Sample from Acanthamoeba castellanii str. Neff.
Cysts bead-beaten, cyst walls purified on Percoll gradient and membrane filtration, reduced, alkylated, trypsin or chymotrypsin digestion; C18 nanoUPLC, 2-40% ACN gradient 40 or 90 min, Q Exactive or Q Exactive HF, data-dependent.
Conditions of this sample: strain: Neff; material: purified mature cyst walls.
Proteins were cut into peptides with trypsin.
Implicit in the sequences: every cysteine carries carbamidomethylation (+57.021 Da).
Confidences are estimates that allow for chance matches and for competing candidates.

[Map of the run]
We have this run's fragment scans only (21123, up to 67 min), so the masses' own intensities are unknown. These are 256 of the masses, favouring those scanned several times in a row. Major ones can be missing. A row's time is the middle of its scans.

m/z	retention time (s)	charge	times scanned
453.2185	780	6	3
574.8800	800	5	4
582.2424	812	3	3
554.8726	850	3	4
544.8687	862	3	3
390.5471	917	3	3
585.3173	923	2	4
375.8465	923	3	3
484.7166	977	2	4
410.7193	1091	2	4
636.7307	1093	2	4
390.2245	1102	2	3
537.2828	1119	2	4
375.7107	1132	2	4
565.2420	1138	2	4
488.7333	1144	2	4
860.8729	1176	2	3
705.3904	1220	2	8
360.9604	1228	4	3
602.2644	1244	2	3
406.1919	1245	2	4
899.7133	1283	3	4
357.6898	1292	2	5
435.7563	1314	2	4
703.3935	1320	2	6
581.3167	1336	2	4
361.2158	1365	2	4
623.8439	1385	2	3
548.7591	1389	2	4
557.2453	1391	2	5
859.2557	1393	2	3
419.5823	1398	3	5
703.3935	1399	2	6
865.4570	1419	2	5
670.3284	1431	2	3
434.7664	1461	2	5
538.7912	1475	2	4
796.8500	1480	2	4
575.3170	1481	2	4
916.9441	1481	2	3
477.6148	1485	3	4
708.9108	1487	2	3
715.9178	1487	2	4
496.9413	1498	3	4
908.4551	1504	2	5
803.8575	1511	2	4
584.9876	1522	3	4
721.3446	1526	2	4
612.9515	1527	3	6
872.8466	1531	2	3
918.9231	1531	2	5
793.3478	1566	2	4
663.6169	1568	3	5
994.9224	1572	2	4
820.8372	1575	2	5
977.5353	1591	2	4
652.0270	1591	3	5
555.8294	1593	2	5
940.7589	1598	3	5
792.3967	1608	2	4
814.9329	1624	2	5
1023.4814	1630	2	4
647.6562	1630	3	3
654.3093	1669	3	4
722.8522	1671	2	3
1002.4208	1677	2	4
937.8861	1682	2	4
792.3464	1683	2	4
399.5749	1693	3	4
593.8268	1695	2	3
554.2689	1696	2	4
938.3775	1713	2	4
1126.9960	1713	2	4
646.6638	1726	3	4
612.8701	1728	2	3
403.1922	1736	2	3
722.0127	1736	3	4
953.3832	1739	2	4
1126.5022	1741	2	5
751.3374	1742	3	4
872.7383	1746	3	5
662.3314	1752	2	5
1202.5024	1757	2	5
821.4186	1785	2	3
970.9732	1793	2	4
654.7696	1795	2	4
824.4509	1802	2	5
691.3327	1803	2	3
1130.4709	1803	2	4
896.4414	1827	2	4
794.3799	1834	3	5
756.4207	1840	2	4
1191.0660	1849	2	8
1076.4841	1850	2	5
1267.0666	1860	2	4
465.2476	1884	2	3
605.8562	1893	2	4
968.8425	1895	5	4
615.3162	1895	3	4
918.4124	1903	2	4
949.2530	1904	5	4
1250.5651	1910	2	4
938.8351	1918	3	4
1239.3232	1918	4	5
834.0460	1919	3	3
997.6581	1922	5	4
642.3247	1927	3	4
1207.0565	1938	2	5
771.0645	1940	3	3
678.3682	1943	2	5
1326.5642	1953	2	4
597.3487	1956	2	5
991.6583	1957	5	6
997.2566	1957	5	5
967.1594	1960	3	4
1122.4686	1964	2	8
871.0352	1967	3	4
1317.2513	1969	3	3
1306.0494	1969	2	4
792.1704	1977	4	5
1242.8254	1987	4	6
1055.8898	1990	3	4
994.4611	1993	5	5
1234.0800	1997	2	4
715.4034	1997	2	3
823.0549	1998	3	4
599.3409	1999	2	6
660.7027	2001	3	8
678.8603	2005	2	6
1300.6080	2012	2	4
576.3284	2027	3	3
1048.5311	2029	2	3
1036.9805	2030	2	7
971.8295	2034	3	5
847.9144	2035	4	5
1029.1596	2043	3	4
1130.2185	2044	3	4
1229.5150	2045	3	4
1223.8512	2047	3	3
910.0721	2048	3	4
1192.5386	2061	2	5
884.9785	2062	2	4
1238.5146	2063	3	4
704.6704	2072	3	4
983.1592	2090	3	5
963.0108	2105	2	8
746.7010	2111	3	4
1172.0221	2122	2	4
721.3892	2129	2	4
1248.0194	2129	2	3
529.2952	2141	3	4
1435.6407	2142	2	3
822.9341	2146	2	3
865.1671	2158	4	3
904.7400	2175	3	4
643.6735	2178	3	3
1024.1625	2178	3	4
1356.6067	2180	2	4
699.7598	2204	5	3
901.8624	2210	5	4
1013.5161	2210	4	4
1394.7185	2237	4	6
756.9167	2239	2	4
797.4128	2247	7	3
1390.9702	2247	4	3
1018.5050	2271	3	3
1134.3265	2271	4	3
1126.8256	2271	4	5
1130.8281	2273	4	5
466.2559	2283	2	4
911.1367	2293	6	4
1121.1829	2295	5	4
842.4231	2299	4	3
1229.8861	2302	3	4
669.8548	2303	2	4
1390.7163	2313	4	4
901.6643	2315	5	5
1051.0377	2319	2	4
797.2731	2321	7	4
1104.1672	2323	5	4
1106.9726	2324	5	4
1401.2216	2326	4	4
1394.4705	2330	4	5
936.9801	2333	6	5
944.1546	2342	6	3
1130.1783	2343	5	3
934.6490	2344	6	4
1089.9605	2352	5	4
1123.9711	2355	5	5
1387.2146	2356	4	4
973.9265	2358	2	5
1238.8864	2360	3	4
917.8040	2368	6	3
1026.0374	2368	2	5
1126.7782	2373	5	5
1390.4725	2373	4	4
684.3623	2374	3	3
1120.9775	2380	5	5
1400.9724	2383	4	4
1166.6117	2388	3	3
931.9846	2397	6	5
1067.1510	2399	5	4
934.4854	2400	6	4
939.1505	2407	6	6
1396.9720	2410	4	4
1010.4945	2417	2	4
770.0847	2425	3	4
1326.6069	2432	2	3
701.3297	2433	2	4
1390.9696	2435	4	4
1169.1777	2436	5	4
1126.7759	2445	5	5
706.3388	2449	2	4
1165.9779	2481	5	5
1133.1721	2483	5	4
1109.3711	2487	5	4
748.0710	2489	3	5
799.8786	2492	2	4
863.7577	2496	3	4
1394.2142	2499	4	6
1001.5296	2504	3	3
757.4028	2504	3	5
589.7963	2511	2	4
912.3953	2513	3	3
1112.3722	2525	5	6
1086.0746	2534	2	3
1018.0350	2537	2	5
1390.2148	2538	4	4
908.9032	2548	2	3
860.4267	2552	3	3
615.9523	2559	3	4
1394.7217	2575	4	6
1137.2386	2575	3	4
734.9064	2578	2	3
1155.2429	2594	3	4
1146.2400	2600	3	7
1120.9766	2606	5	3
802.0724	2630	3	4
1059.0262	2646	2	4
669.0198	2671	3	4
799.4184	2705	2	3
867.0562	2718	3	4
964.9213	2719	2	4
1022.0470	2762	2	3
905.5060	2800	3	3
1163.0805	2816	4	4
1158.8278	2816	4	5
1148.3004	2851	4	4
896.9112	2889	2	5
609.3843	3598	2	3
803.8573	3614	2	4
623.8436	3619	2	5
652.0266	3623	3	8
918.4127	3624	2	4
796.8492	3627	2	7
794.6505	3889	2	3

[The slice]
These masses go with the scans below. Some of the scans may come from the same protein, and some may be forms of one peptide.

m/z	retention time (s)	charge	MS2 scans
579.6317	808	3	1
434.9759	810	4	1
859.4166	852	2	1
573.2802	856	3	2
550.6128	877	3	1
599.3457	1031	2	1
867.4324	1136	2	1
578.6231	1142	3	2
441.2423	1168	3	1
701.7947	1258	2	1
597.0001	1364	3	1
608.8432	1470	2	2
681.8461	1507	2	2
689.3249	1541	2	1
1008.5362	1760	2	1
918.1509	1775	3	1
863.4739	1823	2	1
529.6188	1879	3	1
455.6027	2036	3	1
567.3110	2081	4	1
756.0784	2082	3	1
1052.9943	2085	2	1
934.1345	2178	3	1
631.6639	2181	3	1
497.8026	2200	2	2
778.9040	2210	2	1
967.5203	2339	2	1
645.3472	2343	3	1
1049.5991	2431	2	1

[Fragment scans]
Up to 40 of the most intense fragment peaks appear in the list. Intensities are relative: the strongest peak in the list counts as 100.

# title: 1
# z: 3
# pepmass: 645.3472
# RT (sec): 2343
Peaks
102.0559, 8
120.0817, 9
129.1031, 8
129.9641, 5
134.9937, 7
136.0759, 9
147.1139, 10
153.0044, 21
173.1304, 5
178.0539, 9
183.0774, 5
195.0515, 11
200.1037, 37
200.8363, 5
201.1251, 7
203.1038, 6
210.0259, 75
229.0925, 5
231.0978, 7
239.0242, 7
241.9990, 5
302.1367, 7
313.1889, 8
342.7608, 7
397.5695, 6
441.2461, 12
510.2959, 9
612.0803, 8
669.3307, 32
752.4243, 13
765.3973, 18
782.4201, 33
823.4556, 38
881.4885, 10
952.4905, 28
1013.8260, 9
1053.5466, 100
Putative peptide: AQLQNNLVTEAIESYIK (very strong)
Identified fragments: {"147.1139": "y1", "510.2959": "y4", "752.4243": "y6", "823.4556": "y7", "952.4905": "y8", "1053.5466": "y9", "200.1037": "b2", "313.1889": "b3", "441.2461": "b4", "669.3307": "b6", "782.4201": "b7", "881.4885": "b8", "129.1031": "y1-H2O", "183.0774": "b2-NH3", "765.3973": "b7-NH3", "173.1304": "internal-VT-CO", "201.1251": "internal-VT", "203.1038": "internal-TE-CO", "229.0925": "internal-NN", "231.0978": "internal-TE", "302.1367": "internal-TEA", "102.0559": "Imm-E", "136.0759": "Imm-Y"}

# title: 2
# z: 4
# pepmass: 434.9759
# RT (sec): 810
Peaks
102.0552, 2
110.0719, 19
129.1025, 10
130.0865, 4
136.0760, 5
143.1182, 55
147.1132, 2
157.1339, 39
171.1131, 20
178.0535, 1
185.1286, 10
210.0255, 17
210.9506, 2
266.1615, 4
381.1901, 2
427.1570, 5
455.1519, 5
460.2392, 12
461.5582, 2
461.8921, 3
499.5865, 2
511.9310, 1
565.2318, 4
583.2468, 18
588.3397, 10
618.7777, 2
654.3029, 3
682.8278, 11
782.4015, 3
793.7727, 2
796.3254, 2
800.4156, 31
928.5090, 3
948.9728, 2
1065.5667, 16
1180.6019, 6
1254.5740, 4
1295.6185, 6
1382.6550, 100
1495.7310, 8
Putative peptide: AVALSDDHKPDKPSEK (very strong)
Identified fragments: {"147.1132": "y1", "460.2392": "y4", "588.3397": "y5", "800.4156": "y7", "928.5090": "y8", "1065.5667": "y9", "1180.6019": "y10", "1295.6185": "y11", "1382.6550": "y12", "461.5582": "y12^3+", "1495.7310": "y13", "171.1131": "b2", "129.1025": "y1-H2O", "130.0865": "y1-NH3", "782.4015": "y7-H2O", "682.8278": "y12-H2O^2+", "654.3029": "b7-H2O", "143.1182": "a2", "157.1339": "internal-AL-CO", "185.1286": "internal-AL", "266.1615": "internal-HK", "381.1901": "internal-DHK", "455.1519": "internal-SDDH", "102.0552": "Imm-E", "110.0719": "Imm-H", "461.8921": "y12^3+ isotope"}

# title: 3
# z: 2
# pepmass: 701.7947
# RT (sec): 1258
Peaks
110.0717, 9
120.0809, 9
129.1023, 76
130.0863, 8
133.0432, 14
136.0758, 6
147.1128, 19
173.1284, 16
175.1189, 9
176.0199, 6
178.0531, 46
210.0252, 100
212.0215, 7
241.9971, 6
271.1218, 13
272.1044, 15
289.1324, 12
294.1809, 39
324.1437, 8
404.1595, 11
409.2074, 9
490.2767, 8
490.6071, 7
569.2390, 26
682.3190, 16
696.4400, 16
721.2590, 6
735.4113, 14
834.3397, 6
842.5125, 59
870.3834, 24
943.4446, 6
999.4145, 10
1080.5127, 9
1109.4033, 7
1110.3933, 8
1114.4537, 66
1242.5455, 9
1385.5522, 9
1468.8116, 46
Putative peptide: none found

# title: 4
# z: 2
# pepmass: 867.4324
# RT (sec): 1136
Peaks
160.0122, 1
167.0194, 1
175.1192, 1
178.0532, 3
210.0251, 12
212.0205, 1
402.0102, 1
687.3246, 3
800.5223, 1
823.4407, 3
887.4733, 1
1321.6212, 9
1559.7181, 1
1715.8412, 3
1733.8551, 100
Putative peptide: LAIDQYEGGRGEQAAR (weak)
Identified fragments: {"175.1192": "y1", "1321.6212": "y12", "1559.7181": "b15", "687.3246": "b6-NH3", "1733.8551": "p"}

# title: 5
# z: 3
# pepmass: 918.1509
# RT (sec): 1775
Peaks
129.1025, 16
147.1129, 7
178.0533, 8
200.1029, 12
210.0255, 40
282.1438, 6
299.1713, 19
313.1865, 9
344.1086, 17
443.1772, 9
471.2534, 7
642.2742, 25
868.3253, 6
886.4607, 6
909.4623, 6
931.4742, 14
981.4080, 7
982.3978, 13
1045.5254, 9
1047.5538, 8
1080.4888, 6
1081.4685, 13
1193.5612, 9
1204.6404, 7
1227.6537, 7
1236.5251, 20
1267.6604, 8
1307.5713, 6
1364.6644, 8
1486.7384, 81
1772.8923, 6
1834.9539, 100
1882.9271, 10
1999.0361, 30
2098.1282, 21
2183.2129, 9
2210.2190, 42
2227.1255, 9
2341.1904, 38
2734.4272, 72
Putative peptide: QAVLDQVVQTALPESKNPDEVSSAVK (strong)
Identified fragments: {"147.1129": "y1", "931.4742": "y9", "1045.5254": "y10", "1486.7384": "y14", "886.4607": "y17^2+", "1999.0361": "y19", "2341.1904": "y22", "200.1029": "b2", "299.1713": "b3", "129.1025": "y1-H2O", "1882.9271": "y18-NH3", "282.1438": "b3-NH3"}

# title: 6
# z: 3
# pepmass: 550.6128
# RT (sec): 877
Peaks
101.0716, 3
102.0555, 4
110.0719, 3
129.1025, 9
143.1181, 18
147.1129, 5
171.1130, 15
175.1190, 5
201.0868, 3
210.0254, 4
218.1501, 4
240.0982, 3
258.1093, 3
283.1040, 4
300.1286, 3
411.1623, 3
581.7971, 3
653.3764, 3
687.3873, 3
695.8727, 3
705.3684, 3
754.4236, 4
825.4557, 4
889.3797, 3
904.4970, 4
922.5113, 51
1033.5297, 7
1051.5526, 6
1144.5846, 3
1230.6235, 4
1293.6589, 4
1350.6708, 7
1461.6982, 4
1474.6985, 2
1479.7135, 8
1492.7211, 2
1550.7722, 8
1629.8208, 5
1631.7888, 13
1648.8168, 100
Putative peptide: VAEGNQEPATHNALAK (very strong)
Identified fragments: {"147.1129": "y1", "218.1501": "y2", "653.3764": "y6", "754.4236": "y7", "825.4557": "y8", "922.5113": "y9", "1051.5526": "y10", "1293.6589": "y12", "1350.6708": "y13", "1479.7135": "y14", "1550.7722": "y15", "171.1130": "b2", "129.1025": "y1-H2O", "904.4970": "y9-H2O", "1033.5297": "y10-H2O", "581.7971": "y11-NH3^2+", "1461.6982": "y14-H2O", "143.1181": "a2", "201.0868": "internal-AE", "240.0982": "internal-QE-H2O", "258.1093": "internal-QE", "300.1286": "internal-GNQ", "101.0716": "Imm-Q", "102.0555": "Imm-E", "110.0719": "Imm-H"}

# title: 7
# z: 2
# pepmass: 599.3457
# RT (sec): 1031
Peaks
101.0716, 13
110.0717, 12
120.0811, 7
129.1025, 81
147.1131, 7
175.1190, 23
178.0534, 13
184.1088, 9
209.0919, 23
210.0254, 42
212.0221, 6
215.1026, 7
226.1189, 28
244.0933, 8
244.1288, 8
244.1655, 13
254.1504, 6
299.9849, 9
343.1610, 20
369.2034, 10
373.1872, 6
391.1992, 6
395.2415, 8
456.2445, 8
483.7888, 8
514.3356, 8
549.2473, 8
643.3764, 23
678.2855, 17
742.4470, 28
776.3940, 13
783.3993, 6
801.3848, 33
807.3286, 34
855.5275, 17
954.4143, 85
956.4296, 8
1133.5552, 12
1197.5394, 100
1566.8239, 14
Putative peptide: VDQLVEAAKPK (very strong)
Identified fragments: {"147.1131": "y1", "244.1655": "y2", "514.3356": "y5", "643.3764": "y6", "742.4470": "y7", "855.5275": "y8", "215.1026": "b2", "343.1610": "b3", "456.2445": "b4", "129.1025": "y1-H2O", "483.7888": "y9-NH3^2+", "101.0716": "Imm-Q"}

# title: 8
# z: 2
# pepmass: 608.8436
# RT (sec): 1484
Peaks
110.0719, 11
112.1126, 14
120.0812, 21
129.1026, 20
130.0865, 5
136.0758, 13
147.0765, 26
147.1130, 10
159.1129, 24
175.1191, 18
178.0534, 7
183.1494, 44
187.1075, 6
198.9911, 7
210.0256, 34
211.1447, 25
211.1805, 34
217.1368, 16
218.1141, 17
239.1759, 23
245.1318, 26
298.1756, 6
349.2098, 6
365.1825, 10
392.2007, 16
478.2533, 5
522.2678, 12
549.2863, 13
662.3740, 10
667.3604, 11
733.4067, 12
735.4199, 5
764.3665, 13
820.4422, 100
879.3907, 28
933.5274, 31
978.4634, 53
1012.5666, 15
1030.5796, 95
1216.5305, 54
Putative peptide: SVPLSAIAETTK (very strong)
Identified fragments: {"147.1130": "y1", "349.2098": "y3", "478.2533": "y4", "549.2863": "y5", "662.3740": "y6", "733.4067": "y7", "820.4422": "y8", "933.5274": "y9", "1030.5796": "y10", "187.1075": "b2", "129.1026": "y1-H2O", "130.0865": "y1-NH3", "1012.5666": "y10-H2O", "159.1129": "a2", "298.1756": "internal-PLS"}

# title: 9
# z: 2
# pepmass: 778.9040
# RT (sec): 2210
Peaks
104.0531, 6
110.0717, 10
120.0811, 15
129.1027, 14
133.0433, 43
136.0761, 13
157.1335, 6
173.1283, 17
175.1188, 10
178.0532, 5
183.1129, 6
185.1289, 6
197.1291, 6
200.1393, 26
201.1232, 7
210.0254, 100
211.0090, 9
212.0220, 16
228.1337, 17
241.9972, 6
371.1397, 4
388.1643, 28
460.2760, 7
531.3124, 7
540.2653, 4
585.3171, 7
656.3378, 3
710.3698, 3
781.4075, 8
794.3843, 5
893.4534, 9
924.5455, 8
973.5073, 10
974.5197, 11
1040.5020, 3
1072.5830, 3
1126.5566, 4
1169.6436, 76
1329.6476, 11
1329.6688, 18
Putative peptide: NLCPVDDLVAAIEK (strong)
Identified fragments: {"460.2760": "y4", "531.3124": "y5", "1072.5830": "y10", "1169.6436": "y11", "585.3171": "y11^2+", "1329.6688": "y12", "228.1337": "b2", "388.1643": "b3", "129.1027": "y1-H2O", "656.3378": "y12-H2O^2+", "371.1397": "b3-NH3", "200.1393": "a2", "540.2653": "internal-PVDDL", "133.0433": "Imm-C(cam)"}

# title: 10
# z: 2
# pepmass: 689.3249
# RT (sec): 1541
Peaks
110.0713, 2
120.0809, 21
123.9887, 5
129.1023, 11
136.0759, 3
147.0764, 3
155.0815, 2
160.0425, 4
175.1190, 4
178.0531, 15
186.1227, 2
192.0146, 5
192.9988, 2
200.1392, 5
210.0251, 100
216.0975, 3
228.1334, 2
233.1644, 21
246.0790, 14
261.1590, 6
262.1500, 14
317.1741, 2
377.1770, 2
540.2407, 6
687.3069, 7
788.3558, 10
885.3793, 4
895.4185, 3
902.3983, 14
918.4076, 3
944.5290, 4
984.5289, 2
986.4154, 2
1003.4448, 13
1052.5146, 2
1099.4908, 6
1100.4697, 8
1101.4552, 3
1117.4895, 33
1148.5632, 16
Putative peptide: FLNTNTFYDSR (very strong)
Identified fragments: {"175.1190": "y1", "262.1500": "y2", "377.1770": "y3", "540.2407": "y4", "687.3069": "y5", "788.3558": "y6", "902.3983": "y7", "1003.4448": "y8", "1117.4895": "y9", "261.1590": "b2", "885.3793": "y7-NH3", "986.4154": "y8-NH3", "1100.4697": "y9-NH3", "233.1644": "a2", "200.1392": "internal-LN-CO", "216.0975": "internal-NT", "228.1334": "internal-LN", "120.0809": "Imm-F", "136.0759": "Imm-Y"}

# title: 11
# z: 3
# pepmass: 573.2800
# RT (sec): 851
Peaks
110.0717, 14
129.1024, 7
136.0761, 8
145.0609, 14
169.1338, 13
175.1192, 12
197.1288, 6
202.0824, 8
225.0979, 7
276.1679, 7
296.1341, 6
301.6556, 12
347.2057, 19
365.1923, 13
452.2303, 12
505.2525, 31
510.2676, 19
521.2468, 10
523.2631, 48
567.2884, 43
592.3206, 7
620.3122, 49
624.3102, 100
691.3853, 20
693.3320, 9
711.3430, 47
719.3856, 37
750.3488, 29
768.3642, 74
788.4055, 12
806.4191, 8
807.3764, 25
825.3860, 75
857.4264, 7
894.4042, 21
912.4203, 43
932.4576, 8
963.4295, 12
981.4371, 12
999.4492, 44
Putative peptide: VQHSAPVSSGGSGGYATR (very strong)
Identified fragments: {"175.1192": "y1", "276.1679": "y2", "347.2057": "y3", "510.2676": "y4", "567.2884": "y5", "624.3102": "y6", "711.3430": "y7", "768.3642": "y8", "825.3860": "y9", "912.4203": "y10", "999.4492": "y11", "365.1923": "b3", "452.2303": "b4", "523.2631": "b5", "620.3122": "b6", "719.3856": "b7", "806.4191": "b8", "693.3320": "y7-H2O", "750.3488": "y8-H2O", "807.3764": "y9-H2O", "894.4042": "y10-H2O", "981.4371": "y11-H2O", "505.2525": "b5-H2O", "301.6556": "b6-H2O^2+", "788.4055": "b8-H2O", "932.4576": "b10-H2O", "592.3206": "a6", "691.3853": "a7", "145.0609": "internal-SG", "169.1338": "internal-PV-CO", "197.1288": "internal-PV", "202.0824": "internal-SGG", "225.0979": "internal-HS", "296.1341": "internal-HSA", "110.0717": "Imm-H", "136.0761": "Imm-Y"}

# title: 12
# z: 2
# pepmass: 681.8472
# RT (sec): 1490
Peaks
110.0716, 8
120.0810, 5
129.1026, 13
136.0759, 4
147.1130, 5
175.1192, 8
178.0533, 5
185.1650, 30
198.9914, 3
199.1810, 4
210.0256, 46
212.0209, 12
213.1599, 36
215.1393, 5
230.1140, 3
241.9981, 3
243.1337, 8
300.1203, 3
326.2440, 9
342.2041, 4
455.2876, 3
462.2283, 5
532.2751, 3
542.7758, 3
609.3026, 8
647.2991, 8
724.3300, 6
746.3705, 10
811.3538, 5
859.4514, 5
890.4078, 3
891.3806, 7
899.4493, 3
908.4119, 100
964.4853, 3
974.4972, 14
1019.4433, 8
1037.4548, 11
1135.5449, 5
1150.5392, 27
Putative peptide: IVLEPSDFSNNK (very strong)
Identified fragments: {"147.1130": "y1", "462.2283": "y4", "609.3026": "y5", "724.3300": "y6", "811.3538": "y7", "908.4119": "y8", "1037.4548": "y9", "1150.5392": "y10", "213.1599": "b2", "326.2440": "b3", "455.2876": "b4", "129.1026": "y1-H2O", "890.4078": "y8-H2O", "891.3806": "y8-NH3", "1019.4433": "y9-H2O", "185.1650": "a2", "215.1393": "internal-LE-CO", "243.1337": "internal-LE", "300.1203": "internal-PSD", "342.2041": "internal-VLE", "120.0810": "Imm-F"}

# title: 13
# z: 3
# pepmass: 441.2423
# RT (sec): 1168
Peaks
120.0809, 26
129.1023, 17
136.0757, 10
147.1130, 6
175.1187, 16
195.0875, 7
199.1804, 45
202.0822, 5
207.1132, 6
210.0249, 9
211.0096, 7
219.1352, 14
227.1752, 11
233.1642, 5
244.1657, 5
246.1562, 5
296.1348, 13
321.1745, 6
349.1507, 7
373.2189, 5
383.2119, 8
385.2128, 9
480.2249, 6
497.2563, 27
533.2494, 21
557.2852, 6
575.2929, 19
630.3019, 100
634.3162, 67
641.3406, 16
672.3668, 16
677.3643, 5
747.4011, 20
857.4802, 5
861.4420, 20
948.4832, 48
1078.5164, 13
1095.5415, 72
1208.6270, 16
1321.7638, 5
Putative peptide: LLFSNIHNHAR (very strong)
Identified fragments: {"175.1187": "y1", "246.1562": "y2", "383.2119": "y3", "497.2563": "y4", "634.3162": "y5", "747.4011": "y6", "861.4420": "y7", "948.4832": "y8", "1095.5415": "y9", "1208.6270": "y10", "227.1752": "b2", "1078.5164": "y9-NH3", "199.1804": "a2", "202.0822": "internal-SN", "349.1507": "internal-FSN", "120.0809": "Imm-F"}
Looks chimeric with: GHTPLSVPCTPR/3 at m/z 441.23, with b2 195.0875, b3 296.1348, y3 373.2189, y4 533.2494, y5 630.3019

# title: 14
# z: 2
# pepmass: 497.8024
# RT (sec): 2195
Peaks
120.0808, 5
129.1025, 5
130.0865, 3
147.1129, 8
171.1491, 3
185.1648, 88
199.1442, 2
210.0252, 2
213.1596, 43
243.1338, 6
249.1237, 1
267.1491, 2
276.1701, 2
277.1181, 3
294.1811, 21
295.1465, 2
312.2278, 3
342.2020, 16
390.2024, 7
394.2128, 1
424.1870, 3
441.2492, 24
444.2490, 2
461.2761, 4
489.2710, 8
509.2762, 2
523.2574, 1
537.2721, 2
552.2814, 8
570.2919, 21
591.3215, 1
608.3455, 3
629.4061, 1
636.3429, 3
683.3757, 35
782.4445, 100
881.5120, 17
Putative peptide: LVVLEFFK (very strong)
Identified fragments: {"147.1129": "y1", "294.1811": "y2", "441.2492": "y3", "570.2919": "y4", "683.3757": "y5", "782.4445": "y6", "881.5120": "y7", "213.1596": "b2", "312.2278": "b3", "129.1025": "y1-H2O", "130.0865": "y1-NH3", "276.1701": "y2-H2O", "552.2814": "y4-H2O", "185.1648": "a2", "171.1491": "internal-VV-CO", "199.1442": "internal-VV", "243.1338": "internal-LE", "249.1237": "internal-EF-CO", "267.1491": "internal-FF-CO", "277.1181": "internal-EF", "295.1465": "internal-FF", "342.2020": "internal-VLE", "390.2024": "internal-LEF", "424.1870": "internal-EFF", "489.2710": "internal-VLEF", "537.2721": "internal-LEFF", "120.0808": "Imm-F"}

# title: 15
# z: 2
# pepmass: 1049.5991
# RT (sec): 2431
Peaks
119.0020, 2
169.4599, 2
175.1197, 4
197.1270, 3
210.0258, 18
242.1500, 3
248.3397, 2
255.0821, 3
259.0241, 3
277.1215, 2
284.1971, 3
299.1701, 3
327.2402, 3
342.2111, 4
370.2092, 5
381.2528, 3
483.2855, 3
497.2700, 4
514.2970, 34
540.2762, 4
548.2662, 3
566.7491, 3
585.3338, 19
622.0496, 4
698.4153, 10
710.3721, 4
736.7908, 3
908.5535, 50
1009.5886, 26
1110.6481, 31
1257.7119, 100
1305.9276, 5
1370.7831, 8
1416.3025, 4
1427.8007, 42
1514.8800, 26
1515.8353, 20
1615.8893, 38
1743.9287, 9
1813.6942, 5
Putative peptide: IGLAGATSGIFTTPILAPLER (very strong)
Identified fragments: {"175.1197": "y1", "514.2970": "y4", "585.3338": "y5", "698.4153": "y6", "908.5535": "y8", "1009.5886": "y9", "1110.6481": "y10", "1257.7119": "y11", "1370.7831": "y12", "1427.8007": "y13", "1514.8800": "y14", "1615.8893": "y15", "284.1971": "b3", "483.2855": "b6", "497.2700": "y4-NH3", "710.3721": "b9-H2O", "242.1500": "internal-GLA", "299.1701": "internal-GLAG"}

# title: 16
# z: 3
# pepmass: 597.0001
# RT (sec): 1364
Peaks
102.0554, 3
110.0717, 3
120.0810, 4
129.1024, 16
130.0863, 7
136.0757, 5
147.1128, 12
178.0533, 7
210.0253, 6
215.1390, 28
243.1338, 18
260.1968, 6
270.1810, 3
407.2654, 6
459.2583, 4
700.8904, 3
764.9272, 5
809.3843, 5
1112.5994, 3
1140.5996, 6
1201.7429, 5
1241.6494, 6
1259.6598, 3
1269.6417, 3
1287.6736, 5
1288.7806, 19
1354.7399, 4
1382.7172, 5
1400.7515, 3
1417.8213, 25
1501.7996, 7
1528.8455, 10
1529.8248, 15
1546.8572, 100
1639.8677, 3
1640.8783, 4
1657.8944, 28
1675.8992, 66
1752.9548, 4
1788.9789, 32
Putative peptide: LEEESSKRPNVIFLK (very strong)
Identified fragments: {"147.1128": "y1", "260.1968": "y2", "407.2654": "y3", "1201.7429": "y10", "1288.7806": "y11", "1417.8213": "y12", "1546.8572": "y13", "1675.8992": "y14", "243.1338": "b2", "1269.6417": "b11", "1382.7172": "b12", "129.1024": "y1-H2O", "130.0863": "y1-NH3", "1528.8455": "y13-H2O", "764.9272": "y13-H2O^2+", "1657.8944": "y14-H2O", "215.1390": "a2", "1241.6494": "a11", "1354.7399": "a12", "1788.9789": "p", "102.0554": "Imm-E", "120.0810": "Imm-F"}

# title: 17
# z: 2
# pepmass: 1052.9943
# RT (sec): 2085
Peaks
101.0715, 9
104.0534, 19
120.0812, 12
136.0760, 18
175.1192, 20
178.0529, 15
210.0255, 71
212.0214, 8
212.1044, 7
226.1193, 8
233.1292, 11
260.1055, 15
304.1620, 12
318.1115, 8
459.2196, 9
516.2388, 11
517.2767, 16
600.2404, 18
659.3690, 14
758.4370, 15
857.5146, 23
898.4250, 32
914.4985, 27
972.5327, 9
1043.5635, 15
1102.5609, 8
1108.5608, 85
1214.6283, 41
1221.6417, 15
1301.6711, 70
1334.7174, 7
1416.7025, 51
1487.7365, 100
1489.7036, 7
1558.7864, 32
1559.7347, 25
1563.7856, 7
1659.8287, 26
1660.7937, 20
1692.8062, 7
Putative peptide: DAMQTAADSGNADVVEELLR (very strong)
Identified fragments: {"175.1192": "y1", "659.3690": "y5", "758.4370": "y6", "857.5146": "y7", "972.5327": "y8", "1043.5635": "y9", "1214.6283": "y11", "1301.6711": "y12", "1416.7025": "y13", "1487.7365": "y14", "1558.7864": "y15", "1659.8287": "y16", "318.1115": "b3", "600.2404": "b6-H2O", "260.1055": "internal-MQ", "101.0715": "Imm-Q", "104.0534": "Imm-M"}

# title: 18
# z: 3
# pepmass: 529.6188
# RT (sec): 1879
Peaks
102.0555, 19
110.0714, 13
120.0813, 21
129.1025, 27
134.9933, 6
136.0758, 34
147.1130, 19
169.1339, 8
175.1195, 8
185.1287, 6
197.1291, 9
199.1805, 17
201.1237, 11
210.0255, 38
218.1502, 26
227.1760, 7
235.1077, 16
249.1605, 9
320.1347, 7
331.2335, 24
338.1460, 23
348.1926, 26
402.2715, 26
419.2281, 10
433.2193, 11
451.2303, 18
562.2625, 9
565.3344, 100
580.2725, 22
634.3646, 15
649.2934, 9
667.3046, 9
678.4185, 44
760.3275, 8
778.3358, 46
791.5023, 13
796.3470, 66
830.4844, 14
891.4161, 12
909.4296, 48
Putative peptide: EAHIESELIYALAK (very strong)
Identified fragments: {"147.1130": "y1", "218.1502": "y2", "331.2335": "y3", "402.2715": "y4", "565.3344": "y5", "678.4185": "y6", "791.5023": "y7", "338.1460": "b3", "451.2303": "b4", "580.2725": "b5", "667.3046": "b6", "796.3470": "b7", "909.4296": "b8", "129.1025": "y1-H2O", "201.1237": "y2-NH3", "320.1347": "b3-H2O", "433.2193": "b4-H2O", "562.2625": "b5-H2O", "649.2934": "b6-H2O", "778.3358": "b7-H2O", "891.4161": "b8-H2O", "102.0555": "a1", "185.1287": "internal-AL", "199.1805": "internal-LI-CO", "227.1760": "internal-LI", "235.1077": "internal-YA", "348.1926": "internal-IYA", "419.2281": "internal-YALA", "110.0714": "Imm-H", "136.0758": "Imm-Y"}

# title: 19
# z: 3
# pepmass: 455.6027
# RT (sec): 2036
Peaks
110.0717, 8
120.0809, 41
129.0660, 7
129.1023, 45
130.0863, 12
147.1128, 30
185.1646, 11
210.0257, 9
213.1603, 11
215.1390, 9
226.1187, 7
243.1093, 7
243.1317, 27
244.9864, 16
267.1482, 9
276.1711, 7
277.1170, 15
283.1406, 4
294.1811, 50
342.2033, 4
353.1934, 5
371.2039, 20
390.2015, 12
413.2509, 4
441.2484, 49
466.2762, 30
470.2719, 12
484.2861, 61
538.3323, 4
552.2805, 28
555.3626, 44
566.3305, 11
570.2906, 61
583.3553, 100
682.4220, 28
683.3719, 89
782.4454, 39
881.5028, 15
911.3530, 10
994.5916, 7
Relative to scan 14, the neutral mass is about 370.20 Da heavier. The peaks in common include that scan's y1, y2, y3, y4, y5, y6 and y7. Moved by the same mass: that scan's b2 to 583.3553 (b6 here), b3 to 682.4220 (b7 here).
Putative peptide: AGNKLVVLEFFK (very strong)
Identified fragments: {"147.1128": "y1", "294.1811": "y2", "441.2484": "y3", "570.2906": "y4", "683.3719": "y5", "782.4454": "y6", "881.5028": "y7", "994.5916": "y8", "129.0660": "b2", "243.1093": "b3", "371.2039": "b4", "484.2861": "b5", "583.3553": "b6", "682.4220": "b7", "129.1023": "y1-H2O", "130.0863": "y1-NH3", "276.1711": "y2-H2O", "552.2805": "y4-H2O", "353.1934": "b4-H2O", "466.2762": "b5-H2O", "566.3305": "b6-NH3", "555.3626": "a6", "185.1646": "internal-LV-CO", "213.1603": "internal-LV", "215.1390": "internal-LE-CO", "243.1317": "internal-LE", "277.1170": "internal-EF", "342.2033": "internal-VLE", "390.2015": "internal-LEF", "413.2509": "internal-GNKL", "120.0809": "Imm-F"}

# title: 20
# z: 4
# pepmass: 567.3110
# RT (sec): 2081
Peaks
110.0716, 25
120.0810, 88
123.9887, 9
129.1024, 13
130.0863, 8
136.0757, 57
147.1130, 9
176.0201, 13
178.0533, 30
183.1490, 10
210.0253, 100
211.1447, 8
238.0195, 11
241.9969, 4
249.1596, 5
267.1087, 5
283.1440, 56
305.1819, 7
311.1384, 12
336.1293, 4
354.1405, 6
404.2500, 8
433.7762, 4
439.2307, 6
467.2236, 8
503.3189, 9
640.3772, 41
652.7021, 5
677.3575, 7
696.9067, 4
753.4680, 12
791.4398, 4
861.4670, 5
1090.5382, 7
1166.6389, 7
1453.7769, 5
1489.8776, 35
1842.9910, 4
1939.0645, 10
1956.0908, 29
Putative peptide: FYLSEHPLLANDLLHVVSAK (very strong)
Identified fragments: {"147.1130": "y1", "305.1819": "y3", "404.2500": "y4", "503.3189": "y5", "640.3772": "y6", "753.4680": "y7", "433.7762": "y8^2+", "696.9067": "y13^2+", "1489.8776": "y14", "1842.9910": "y17", "1956.0908": "y18", "652.7021": "y18^3+", "311.1384": "b2", "129.1024": "y1-H2O", "130.0863": "y1-NH3", "1939.0645": "y18-NH3", "283.1440": "a2", "183.1490": "internal-PL-CO", "211.1447": "internal-PL", "267.1087": "internal-EH", "336.1293": "internal-SEH-H2O", "354.1405": "internal-SEH", "467.2236": "internal-LSEH", "110.0716": "Imm-H", "120.0810": "Imm-F", "136.0757": "Imm-Y"}

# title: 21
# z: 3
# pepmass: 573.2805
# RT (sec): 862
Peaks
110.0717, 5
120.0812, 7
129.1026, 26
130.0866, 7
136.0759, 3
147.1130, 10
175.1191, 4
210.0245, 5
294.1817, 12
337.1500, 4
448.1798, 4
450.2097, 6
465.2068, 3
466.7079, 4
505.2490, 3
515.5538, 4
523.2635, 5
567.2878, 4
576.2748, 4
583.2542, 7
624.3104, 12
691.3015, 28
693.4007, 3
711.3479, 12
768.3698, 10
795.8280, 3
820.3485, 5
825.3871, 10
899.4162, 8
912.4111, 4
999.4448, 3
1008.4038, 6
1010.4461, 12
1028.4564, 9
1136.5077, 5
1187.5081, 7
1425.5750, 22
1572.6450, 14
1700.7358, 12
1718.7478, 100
The same precursor as scan 11 and at about the same time. The peaks in common include that scan's y1, y5, y6, y7, y8, y9, y10 and y11.
Putative peptide: VQHSAPVSSGGSGGYATR (very strong)
Identified fragments: {"175.1191": "y1", "567.2878": "y5", "624.3104": "y6", "711.3479": "y7", "768.3698": "y8", "825.3871": "y9", "912.4111": "y10", "999.4448": "y11", "523.2635": "b5", "576.2748": "b13^2+", "505.2490": "b5-H2O", "110.0717": "Imm-H", "136.0759": "Imm-Y"}

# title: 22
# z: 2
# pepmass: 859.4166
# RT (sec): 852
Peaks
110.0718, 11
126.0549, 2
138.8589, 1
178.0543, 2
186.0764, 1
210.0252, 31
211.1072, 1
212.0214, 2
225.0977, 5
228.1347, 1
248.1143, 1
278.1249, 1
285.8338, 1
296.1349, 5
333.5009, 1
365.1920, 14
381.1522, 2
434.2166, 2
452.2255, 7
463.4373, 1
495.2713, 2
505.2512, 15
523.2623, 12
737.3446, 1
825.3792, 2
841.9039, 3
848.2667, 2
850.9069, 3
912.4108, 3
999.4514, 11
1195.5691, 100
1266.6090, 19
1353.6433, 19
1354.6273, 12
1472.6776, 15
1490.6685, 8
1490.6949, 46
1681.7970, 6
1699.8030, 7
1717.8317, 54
The same neutral mass as scan 11, at another charge and at about the same time. Shared peaks include scan 11's b3, b4, b5, y9, y10 and y11.
Putative peptide: VQHSAPVSSGGSGGYATR (strong)
Identified fragments: {"825.3792": "y9", "912.4108": "y10", "999.4514": "y11", "1195.5691": "y13", "1266.6090": "y14", "1353.6433": "y15", "1490.6949": "y16", "228.1347": "b2", "365.1920": "b3", "452.2255": "b4", "523.2623": "b5", "1472.6776": "y16-H2O", "737.3446": "y16-NH3^2+", "211.1072": "b2-NH3", "434.2166": "b4-H2O", "505.2512": "b5-H2O", "495.2713": "a5", "850.9069": "p-NH3^2+", "1717.8317": "p", "225.0977": "internal-HS", "278.1249": "internal-HSA-H2O", "296.1349": "internal-HSA", "110.0718": "Imm-H"}

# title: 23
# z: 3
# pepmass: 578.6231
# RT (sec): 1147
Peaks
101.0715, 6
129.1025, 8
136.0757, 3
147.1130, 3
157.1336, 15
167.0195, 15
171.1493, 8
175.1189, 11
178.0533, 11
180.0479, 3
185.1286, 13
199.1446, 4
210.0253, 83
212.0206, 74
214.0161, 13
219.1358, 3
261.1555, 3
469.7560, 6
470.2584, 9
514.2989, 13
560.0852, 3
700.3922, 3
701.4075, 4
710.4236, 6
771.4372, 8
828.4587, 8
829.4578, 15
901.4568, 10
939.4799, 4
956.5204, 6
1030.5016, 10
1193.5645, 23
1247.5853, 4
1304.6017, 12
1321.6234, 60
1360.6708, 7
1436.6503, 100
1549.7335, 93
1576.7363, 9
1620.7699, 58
Putative peptide: LAIDQYEGGRGEQAAR (very strong)
Identified fragments: {"175.1189": "y1", "901.4568": "y9", "1030.5016": "y10", "1193.5645": "y11", "1321.6234": "y12", "1436.6503": "y13", "1549.7335": "y14", "1620.7699": "y15", "185.1286": "b2", "1304.6017": "y12-NH3", "157.1336": "a2", "101.0715": "Imm-Q", "136.0757": "Imm-Y"}

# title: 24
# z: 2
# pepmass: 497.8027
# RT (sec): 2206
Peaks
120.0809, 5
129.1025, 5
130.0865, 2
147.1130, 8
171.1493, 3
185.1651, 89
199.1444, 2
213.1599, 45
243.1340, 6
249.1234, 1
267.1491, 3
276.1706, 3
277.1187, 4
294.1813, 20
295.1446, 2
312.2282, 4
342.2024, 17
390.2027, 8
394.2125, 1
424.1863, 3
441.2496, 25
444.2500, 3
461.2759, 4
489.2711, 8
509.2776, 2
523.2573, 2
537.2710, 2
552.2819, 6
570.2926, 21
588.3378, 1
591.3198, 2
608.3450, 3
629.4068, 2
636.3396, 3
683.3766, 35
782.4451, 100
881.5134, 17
Same precursor as scan 14 and at about the same time. Recurring here: scan 14's b3, y1, y2, y3, y4, y5, y6 and y7.
Putative peptide: LVVLEFFK (very strong)
Identified fragments: {"147.1130": "y1", "294.1813": "y2", "441.2496": "y3", "570.2926": "y4", "683.3766": "y5", "782.4451": "y6", "881.5134": "y7", "213.1599": "b2", "312.2282": "b3", "129.1025": "y1-H2O", "130.0865": "y1-NH3", "276.1706": "y2-H2O", "552.2819": "y4-H2O", "185.1651": "a2", "171.1493": "internal-VV-CO", "199.1444": "internal-VV", "243.1340": "internal-LE", "249.1234": "internal-EF-CO", "267.1491": "internal-FF-CO", "277.1187": "internal-EF", "295.1446": "internal-FF", "342.2024": "internal-VLE", "390.2027": "internal-LEF", "424.1863": "internal-EFF", "489.2711": "internal-VLEF", "537.2710": "internal-LEFF", "120.0809": "Imm-F"}

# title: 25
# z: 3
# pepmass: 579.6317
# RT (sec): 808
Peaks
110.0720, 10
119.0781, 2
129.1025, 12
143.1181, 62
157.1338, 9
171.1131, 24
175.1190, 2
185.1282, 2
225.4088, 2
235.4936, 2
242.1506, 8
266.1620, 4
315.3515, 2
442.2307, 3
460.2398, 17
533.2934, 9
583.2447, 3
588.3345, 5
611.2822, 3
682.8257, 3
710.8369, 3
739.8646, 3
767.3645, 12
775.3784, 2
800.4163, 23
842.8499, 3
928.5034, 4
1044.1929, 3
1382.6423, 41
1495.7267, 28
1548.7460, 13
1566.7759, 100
Same neutral mass as scan 2, at another charge and at about the same time. The peaks in common include that scan's b2, y4, y5, y7, y8, y12 and y13.
Putative peptide: AVALSDDHKPDKPSEK (very strong)
Identified fragments: {"460.2398": "y4", "588.3345": "y5", "800.4163": "y7", "928.5034": "y8", "533.2934": "y9^2+", "1382.6423": "y12", "1495.7267": "y13", "1566.7759": "y14", "171.1131": "b2", "242.1506": "b3", "129.1025": "y1-H2O", "442.2307": "y4-H2O", "682.8257": "y12-H2O^2+", "739.8646": "y13-NH3^2+", "1548.7460": "y14-H2O", "775.3784": "y14-NH3^2+", "143.1181": "a2", "157.1338": "internal-AL-CO", "185.1282": "internal-AL", "266.1620": "internal-HK", "110.0720": "Imm-H"}

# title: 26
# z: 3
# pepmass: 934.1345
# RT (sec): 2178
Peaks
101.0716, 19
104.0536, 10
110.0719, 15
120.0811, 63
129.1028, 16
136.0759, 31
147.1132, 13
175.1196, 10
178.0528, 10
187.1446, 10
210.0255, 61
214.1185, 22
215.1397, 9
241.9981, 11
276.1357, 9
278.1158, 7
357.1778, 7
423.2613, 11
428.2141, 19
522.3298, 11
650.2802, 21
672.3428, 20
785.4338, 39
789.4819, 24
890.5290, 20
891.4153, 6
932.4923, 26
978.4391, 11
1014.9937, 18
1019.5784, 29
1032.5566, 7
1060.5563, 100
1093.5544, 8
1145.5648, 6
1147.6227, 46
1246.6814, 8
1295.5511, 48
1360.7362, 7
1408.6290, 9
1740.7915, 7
Putative peptide: VNVDMLTDVAAM(+15.99)YNVQETPAVVYIK via the M+1 peak (moderate); VNVDM(+15.99)LTDVAAMYNVQETPAVVYIK via the M+1 peak (very weak)
Positional isomers that this scan does not fully resolve.
Identified fragments, assuming the first: {"147.1132": "y1", "423.2613": "y3", "522.3298": "y4", "789.4819": "y7", "890.5290": "y8", "1019.5784": "y9", "1147.6227": "y10", "1246.6814": "y11", "1360.7362": "y12", "214.1185": "b2", "428.2141": "b4", "672.3428": "b6", "129.1028": "y1-H2O", "357.1778": "internal-VQE", "101.0716": "Imm-Q", "104.0536": "Imm-M", "136.0759": "Imm-Y"}

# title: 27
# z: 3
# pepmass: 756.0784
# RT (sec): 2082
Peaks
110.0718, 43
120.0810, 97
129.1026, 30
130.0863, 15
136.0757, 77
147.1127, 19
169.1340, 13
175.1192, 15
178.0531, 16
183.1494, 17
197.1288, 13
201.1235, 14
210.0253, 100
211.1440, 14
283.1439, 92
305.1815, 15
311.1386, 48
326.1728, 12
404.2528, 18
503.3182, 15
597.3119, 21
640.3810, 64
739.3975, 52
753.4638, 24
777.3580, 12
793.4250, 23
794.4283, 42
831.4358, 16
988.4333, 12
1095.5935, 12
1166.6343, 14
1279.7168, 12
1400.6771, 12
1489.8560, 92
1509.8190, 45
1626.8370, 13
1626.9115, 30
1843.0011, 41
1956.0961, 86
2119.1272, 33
Same neutral mass as scan 20, at another charge and at about the same time. Recurring here: scan 20's y3, y4, y5, y6, y7, y14, y17 and y18.
Putative peptide: FYLSEHPLLANDLLHVVSAK (very strong)
Identified fragments: {"147.1127": "y1", "305.1815": "y3", "404.2528": "y4", "503.3182": "y5", "640.3810": "y6", "753.4638": "y7", "1166.6343": "y11", "1279.7168": "y12", "1489.8560": "y14", "1626.9115": "y15", "1843.0011": "y17", "1956.0961": "y18", "2119.1272": "y19", "311.1386": "b2", "777.3580": "b6", "1400.6771": "b12", "1626.8370": "b14", "129.1026": "y1-H2O", "130.0863": "y1-NH3", "201.1235": "y2-NH3", "283.1439": "a2", "183.1494": "internal-PL-CO", "211.1440": "internal-PL", "110.0718": "Imm-H", "120.0810": "Imm-F", "136.0757": "Imm-Y"}

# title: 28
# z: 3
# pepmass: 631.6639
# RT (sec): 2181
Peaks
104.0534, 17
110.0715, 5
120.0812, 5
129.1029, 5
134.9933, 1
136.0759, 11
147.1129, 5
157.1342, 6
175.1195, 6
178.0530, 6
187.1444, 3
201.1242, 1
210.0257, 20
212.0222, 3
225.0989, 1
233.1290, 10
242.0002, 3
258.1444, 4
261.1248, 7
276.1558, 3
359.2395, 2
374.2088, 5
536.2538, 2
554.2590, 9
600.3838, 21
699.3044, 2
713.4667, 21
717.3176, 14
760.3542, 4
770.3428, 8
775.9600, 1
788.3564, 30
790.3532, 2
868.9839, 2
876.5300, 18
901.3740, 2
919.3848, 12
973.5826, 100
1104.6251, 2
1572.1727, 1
Putative peptide: HSLTDYAMPYLIQAIR via the M+1 peak (very strong)
Identified fragments: {"175.1195": "y1", "359.2395": "y3", "600.3838": "y5", "713.4667": "y6", "876.5300": "y7", "973.5826": "y8", "1104.6251": "y9", "225.0989": "b2", "554.2590": "b5", "717.3176": "b6", "788.3564": "b7", "699.3044": "b6-H2O", "770.3428": "b7-H2O", "201.1242": "internal-SL", "233.1290": "internal-PY-CO", "261.1248": "internal-PY", "374.2088": "internal-PYL", "104.0534": "Imm-M", "110.0715": "Imm-H", "136.0759": "Imm-Y"}

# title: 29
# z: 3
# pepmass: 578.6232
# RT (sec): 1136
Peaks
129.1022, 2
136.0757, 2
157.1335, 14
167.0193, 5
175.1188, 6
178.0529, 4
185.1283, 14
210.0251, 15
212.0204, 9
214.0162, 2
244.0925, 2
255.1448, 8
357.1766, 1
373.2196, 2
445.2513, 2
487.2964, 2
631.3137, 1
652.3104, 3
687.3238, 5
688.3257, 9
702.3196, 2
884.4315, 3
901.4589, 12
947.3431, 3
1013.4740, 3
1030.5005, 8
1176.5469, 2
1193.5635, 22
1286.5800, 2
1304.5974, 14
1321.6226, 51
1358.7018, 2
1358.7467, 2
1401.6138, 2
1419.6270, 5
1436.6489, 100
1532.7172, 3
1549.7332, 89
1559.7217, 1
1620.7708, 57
Same precursor as scan 23 and at about the same time. Recurring here: scan 23's y1, y9, y10, y11, y12, y13, y14 and y15.
Putative peptide: LAIDQYEGGRGEQAAR (very strong)
Identified fragments: {"175.1188": "y1", "445.2513": "y4", "631.3137": "y6", "901.4589": "y9", "1030.5005": "y10", "1193.5635": "y11", "1321.6226": "y12", "1436.6489": "y13", "1549.7332": "y14", "1620.7708": "y15", "185.1283": "b2", "884.4315": "y9-NH3", "1013.4740": "y10-NH3", "1176.5469": "y11-NH3", "1304.5974": "y12-NH3", "652.3104": "y12-H2O^2+", "1419.6270": "y13-NH3", "1532.7172": "y14-NH3", "157.1335": "a2", "244.0925": "internal-DQ", "357.1766": "internal-IDQ", "136.0757": "Imm-Y"}

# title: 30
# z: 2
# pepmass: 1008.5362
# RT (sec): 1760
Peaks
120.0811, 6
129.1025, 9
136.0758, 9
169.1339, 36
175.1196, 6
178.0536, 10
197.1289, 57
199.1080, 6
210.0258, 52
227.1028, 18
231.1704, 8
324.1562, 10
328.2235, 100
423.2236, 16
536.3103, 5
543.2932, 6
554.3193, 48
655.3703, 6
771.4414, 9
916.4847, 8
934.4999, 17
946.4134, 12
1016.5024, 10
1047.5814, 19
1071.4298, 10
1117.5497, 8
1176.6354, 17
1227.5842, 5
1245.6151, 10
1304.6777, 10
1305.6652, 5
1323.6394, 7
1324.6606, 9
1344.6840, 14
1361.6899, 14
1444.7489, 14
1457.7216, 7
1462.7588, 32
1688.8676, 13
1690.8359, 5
Putative peptide: KVNQTSLYIEQGTPEPVI (very strong)
Identified fragments: {"231.1704": "y2", "328.2235": "y3", "554.3193": "y5", "655.3703": "y6", "1245.6151": "y11", "771.4414": "b7", "934.4999": "b8", "1047.5814": "b9", "1176.6354": "b10", "1304.6777": "b11", "1361.6899": "b12", "1462.7588": "b13", "1688.8676": "b15", "536.3103": "y5-H2O", "916.4847": "b8-H2O", "1344.6840": "b12-NH3", "1444.7489": "b13-H2O", "169.1339": "internal-PV-CO", "197.1289": "internal-PV", "199.1080": "internal-TP", "227.1028": "internal-PE", "324.1562": "internal-PEP", "423.2236": "internal-PEPV", "136.0758": "Imm-Y"}

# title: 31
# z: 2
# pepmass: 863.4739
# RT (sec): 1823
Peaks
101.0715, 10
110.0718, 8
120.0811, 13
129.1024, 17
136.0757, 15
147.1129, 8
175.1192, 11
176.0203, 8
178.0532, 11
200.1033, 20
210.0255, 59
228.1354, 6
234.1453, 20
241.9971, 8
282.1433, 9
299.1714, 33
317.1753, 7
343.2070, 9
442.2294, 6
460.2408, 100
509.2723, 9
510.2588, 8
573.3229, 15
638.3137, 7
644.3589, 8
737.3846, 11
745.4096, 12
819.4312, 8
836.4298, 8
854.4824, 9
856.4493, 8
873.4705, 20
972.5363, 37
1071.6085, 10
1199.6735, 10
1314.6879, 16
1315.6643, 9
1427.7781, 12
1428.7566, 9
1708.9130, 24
Compared with scan 5, this peptide measures about 1026.50 Da lighter. The peaks in common include that scan's b2, b3 and y1. Shifted by that mass: scan 5's y14 to 460.2408 (y4 here), y19 to 972.5363 (y9 here), y22 to 1314.6879 (y12 here).
Putative peptide: QAVLDQVVQTALPESK (very strong)
Identified fragments: {"147.1129": "y1", "234.1453": "y2", "460.2408": "y4", "573.3229": "y5", "644.3589": "y6", "745.4096": "y7", "873.4705": "y8", "972.5363": "y9", "1071.6085": "y10", "1199.6735": "y11", "1314.6879": "y12", "1427.7781": "y13", "200.1033": "b2", "299.1714": "b3", "129.1024": "y1-H2O", "442.2294": "y4-H2O", "856.4493": "y8-NH3", "282.1433": "b3-NH3", "509.2723": "b5-H2O", "510.2588": "b5-NH3", "638.3137": "b6-NH3", "737.3846": "b7-NH3", "101.0715": "a1", "228.1354": "internal-QV"}

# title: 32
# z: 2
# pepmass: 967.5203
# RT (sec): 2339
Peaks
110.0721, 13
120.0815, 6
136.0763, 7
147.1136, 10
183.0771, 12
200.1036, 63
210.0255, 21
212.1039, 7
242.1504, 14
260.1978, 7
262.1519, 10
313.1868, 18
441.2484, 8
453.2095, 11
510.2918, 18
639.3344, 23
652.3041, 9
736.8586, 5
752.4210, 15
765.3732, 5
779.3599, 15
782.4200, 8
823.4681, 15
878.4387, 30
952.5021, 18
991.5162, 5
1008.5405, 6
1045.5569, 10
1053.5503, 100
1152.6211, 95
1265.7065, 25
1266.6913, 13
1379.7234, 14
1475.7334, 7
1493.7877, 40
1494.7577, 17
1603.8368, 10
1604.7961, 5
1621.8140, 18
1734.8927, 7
The same neutral mass as scan 1, at another charge and at about the same time. The peaks in common include that scan's b4, b7, y1, y4, y6, y7, y8 and y9.
Putative peptide: AQLQNNLVTEAIESYIK (very strong)
Identified fragments: {"147.1136": "y1", "260.1978": "y2", "510.2918": "y4", "639.3344": "y5", "752.4210": "y6", "823.4681": "y7", "952.5021": "y8", "1053.5503": "y9", "1152.6211": "y10", "1265.7065": "y11", "1379.7234": "y12", "1493.7877": "y13", "200.1036": "b2", "313.1868": "b3", "441.2484": "b4", "782.4200": "b7", "1603.8368": "y14-H2O", "1604.7961": "y14-NH3", "183.0771": "b2-NH3", "652.3041": "b6-NH3", "1494.7577": "b14-NH3", "242.1504": "internal-QL", "136.0763": "Imm-Y"}

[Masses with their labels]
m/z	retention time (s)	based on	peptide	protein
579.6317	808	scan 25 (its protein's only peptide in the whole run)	AVALSDDHKPDKPSEK	Protein phosphatase 2C domain containing protein (L8H6Y3) (rests on one peptide)
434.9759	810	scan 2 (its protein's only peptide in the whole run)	AVALSDDHKPDKPSEK	Protein phosphatase 2C domain containing protein (L8H6Y3) (rests on one peptide)
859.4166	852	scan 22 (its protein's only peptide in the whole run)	VQHSAPVSSGGSGGYATR	Cysteine-rich protein 1 (L8HHL9) (rests on one peptide)
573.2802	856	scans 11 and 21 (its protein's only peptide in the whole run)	VQHSAPVSSGGSGGYATR	Cysteine-rich protein 1 (L8HHL9) (rests on one peptide)
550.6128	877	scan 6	VAEGNQEPATHNALAK	Clathrin heavy chain (L8H0U7)
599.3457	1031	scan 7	VDQLVEAAKPK	Clathrin heavy chain (L8H0U7)
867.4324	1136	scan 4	LAIDQYEGGRGEQAAR (uncertain)	Thioredoxin domain containing protein (L8H3M5), if the peptide is right
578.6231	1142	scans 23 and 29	LAIDQYEGGRGEQAAR	Thioredoxin domain containing protein (L8H3M5)
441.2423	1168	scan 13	LLFSNIHNHAR	Clathrin heavy chain (L8H0U7)
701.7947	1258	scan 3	unknown	-
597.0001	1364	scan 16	LEEESSKRPNVIFLK	Thioredoxin domain containing protein (L8H3M5)
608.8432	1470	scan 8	SVPLSAIAETTK	PCI domain containing protein (L8GL06)
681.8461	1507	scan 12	IVLEPSDFSNNK	Clathrin heavy chain (L8H0U7)
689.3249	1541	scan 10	FLNTNTFYDSR	Clathrin heavy chain (L8H0U7)
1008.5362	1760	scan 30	KVNQTSLYIEQGTPEPVI	PCI domain containing protein (L8GL06)
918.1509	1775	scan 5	QAVLDQVVQTALPESKNPDEVSSAVK	Clathrin heavy chain (L8H0U7)
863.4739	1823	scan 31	QAVLDQVVQTALPESK	Clathrin heavy chain (L8H0U7)
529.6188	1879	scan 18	EAHIESELIYALAK	Clathrin heavy chain (L8H0U7)
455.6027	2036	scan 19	AGNKLVVLEFFK	Thioredoxin domain containing protein (L8H3M5)
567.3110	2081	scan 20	FYLSEHPLLANDLLHVVSAK	Clathrin heavy chain (L8H0U7)
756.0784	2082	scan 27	FYLSEHPLLANDLLHVVSAK	Clathrin heavy chain (L8H0U7)
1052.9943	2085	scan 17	DAMQTAADSGNADVVEELLR	Clathrin heavy chain (L8H0U7)
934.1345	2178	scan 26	VNVDMLTDVAAM(+15.99)YNVQETPAVVYIK via the M+1 peak (site uncertain)	Thioredoxin domain containing protein (L8H3M5)
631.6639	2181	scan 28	HSLTDYAMPYLIQAIR via the M+1 peak	Clathrin heavy chain (L8H0U7)
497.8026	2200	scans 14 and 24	LVVLEFFK	Thioredoxin domain containing protein (L8H3M5)
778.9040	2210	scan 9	NLCPVDDLVAAIEK	Clathrin heavy chain (L8H0U7)
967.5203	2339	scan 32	AQLQNNLVTEAIESYIK	Clathrin heavy chain (L8H0U7)
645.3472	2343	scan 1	AQLQNNLVTEAIESYIK	Clathrin heavy chain (L8H0U7)
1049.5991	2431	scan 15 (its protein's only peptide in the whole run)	IGLAGATSGIFTTPILAPLER	Carnitine/acylcarnitine translocase, putative (L8GYX3) (rests on one peptide)

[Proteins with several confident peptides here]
- Scans 1, 5, 6, 7, 9, 10, 12, 13, 17, 18, 20, 27, 28, 31 and 32: 13 peptides of Clathrin heavy chain (ACA1_167070, L8H0U7). These scans cover residues 837-850, 865-880, 892-902, 967-992, 1010-1021, 1113-1129, 1165-1178, 1215-1225, 1409-1428, 1535-1554, 1588-1603 and 1609-1619 of its 1716 residues.
- Scans 8 and 30: 2 peptides of PCI domain containing protein (ACA1_244080, L8GL06). These scans cover residues 299-310 and 368-385 of its 385 residues.
- Scans 14, 16, 19, 23, 24, 26 and 29: 5 peptides of Thioredoxin domain containing protein (ACA1_235540, L8H3M5). These scans cover residues 18-29, 42-81 and 100-115 of its 123 residues. Scan 4 may belong here too.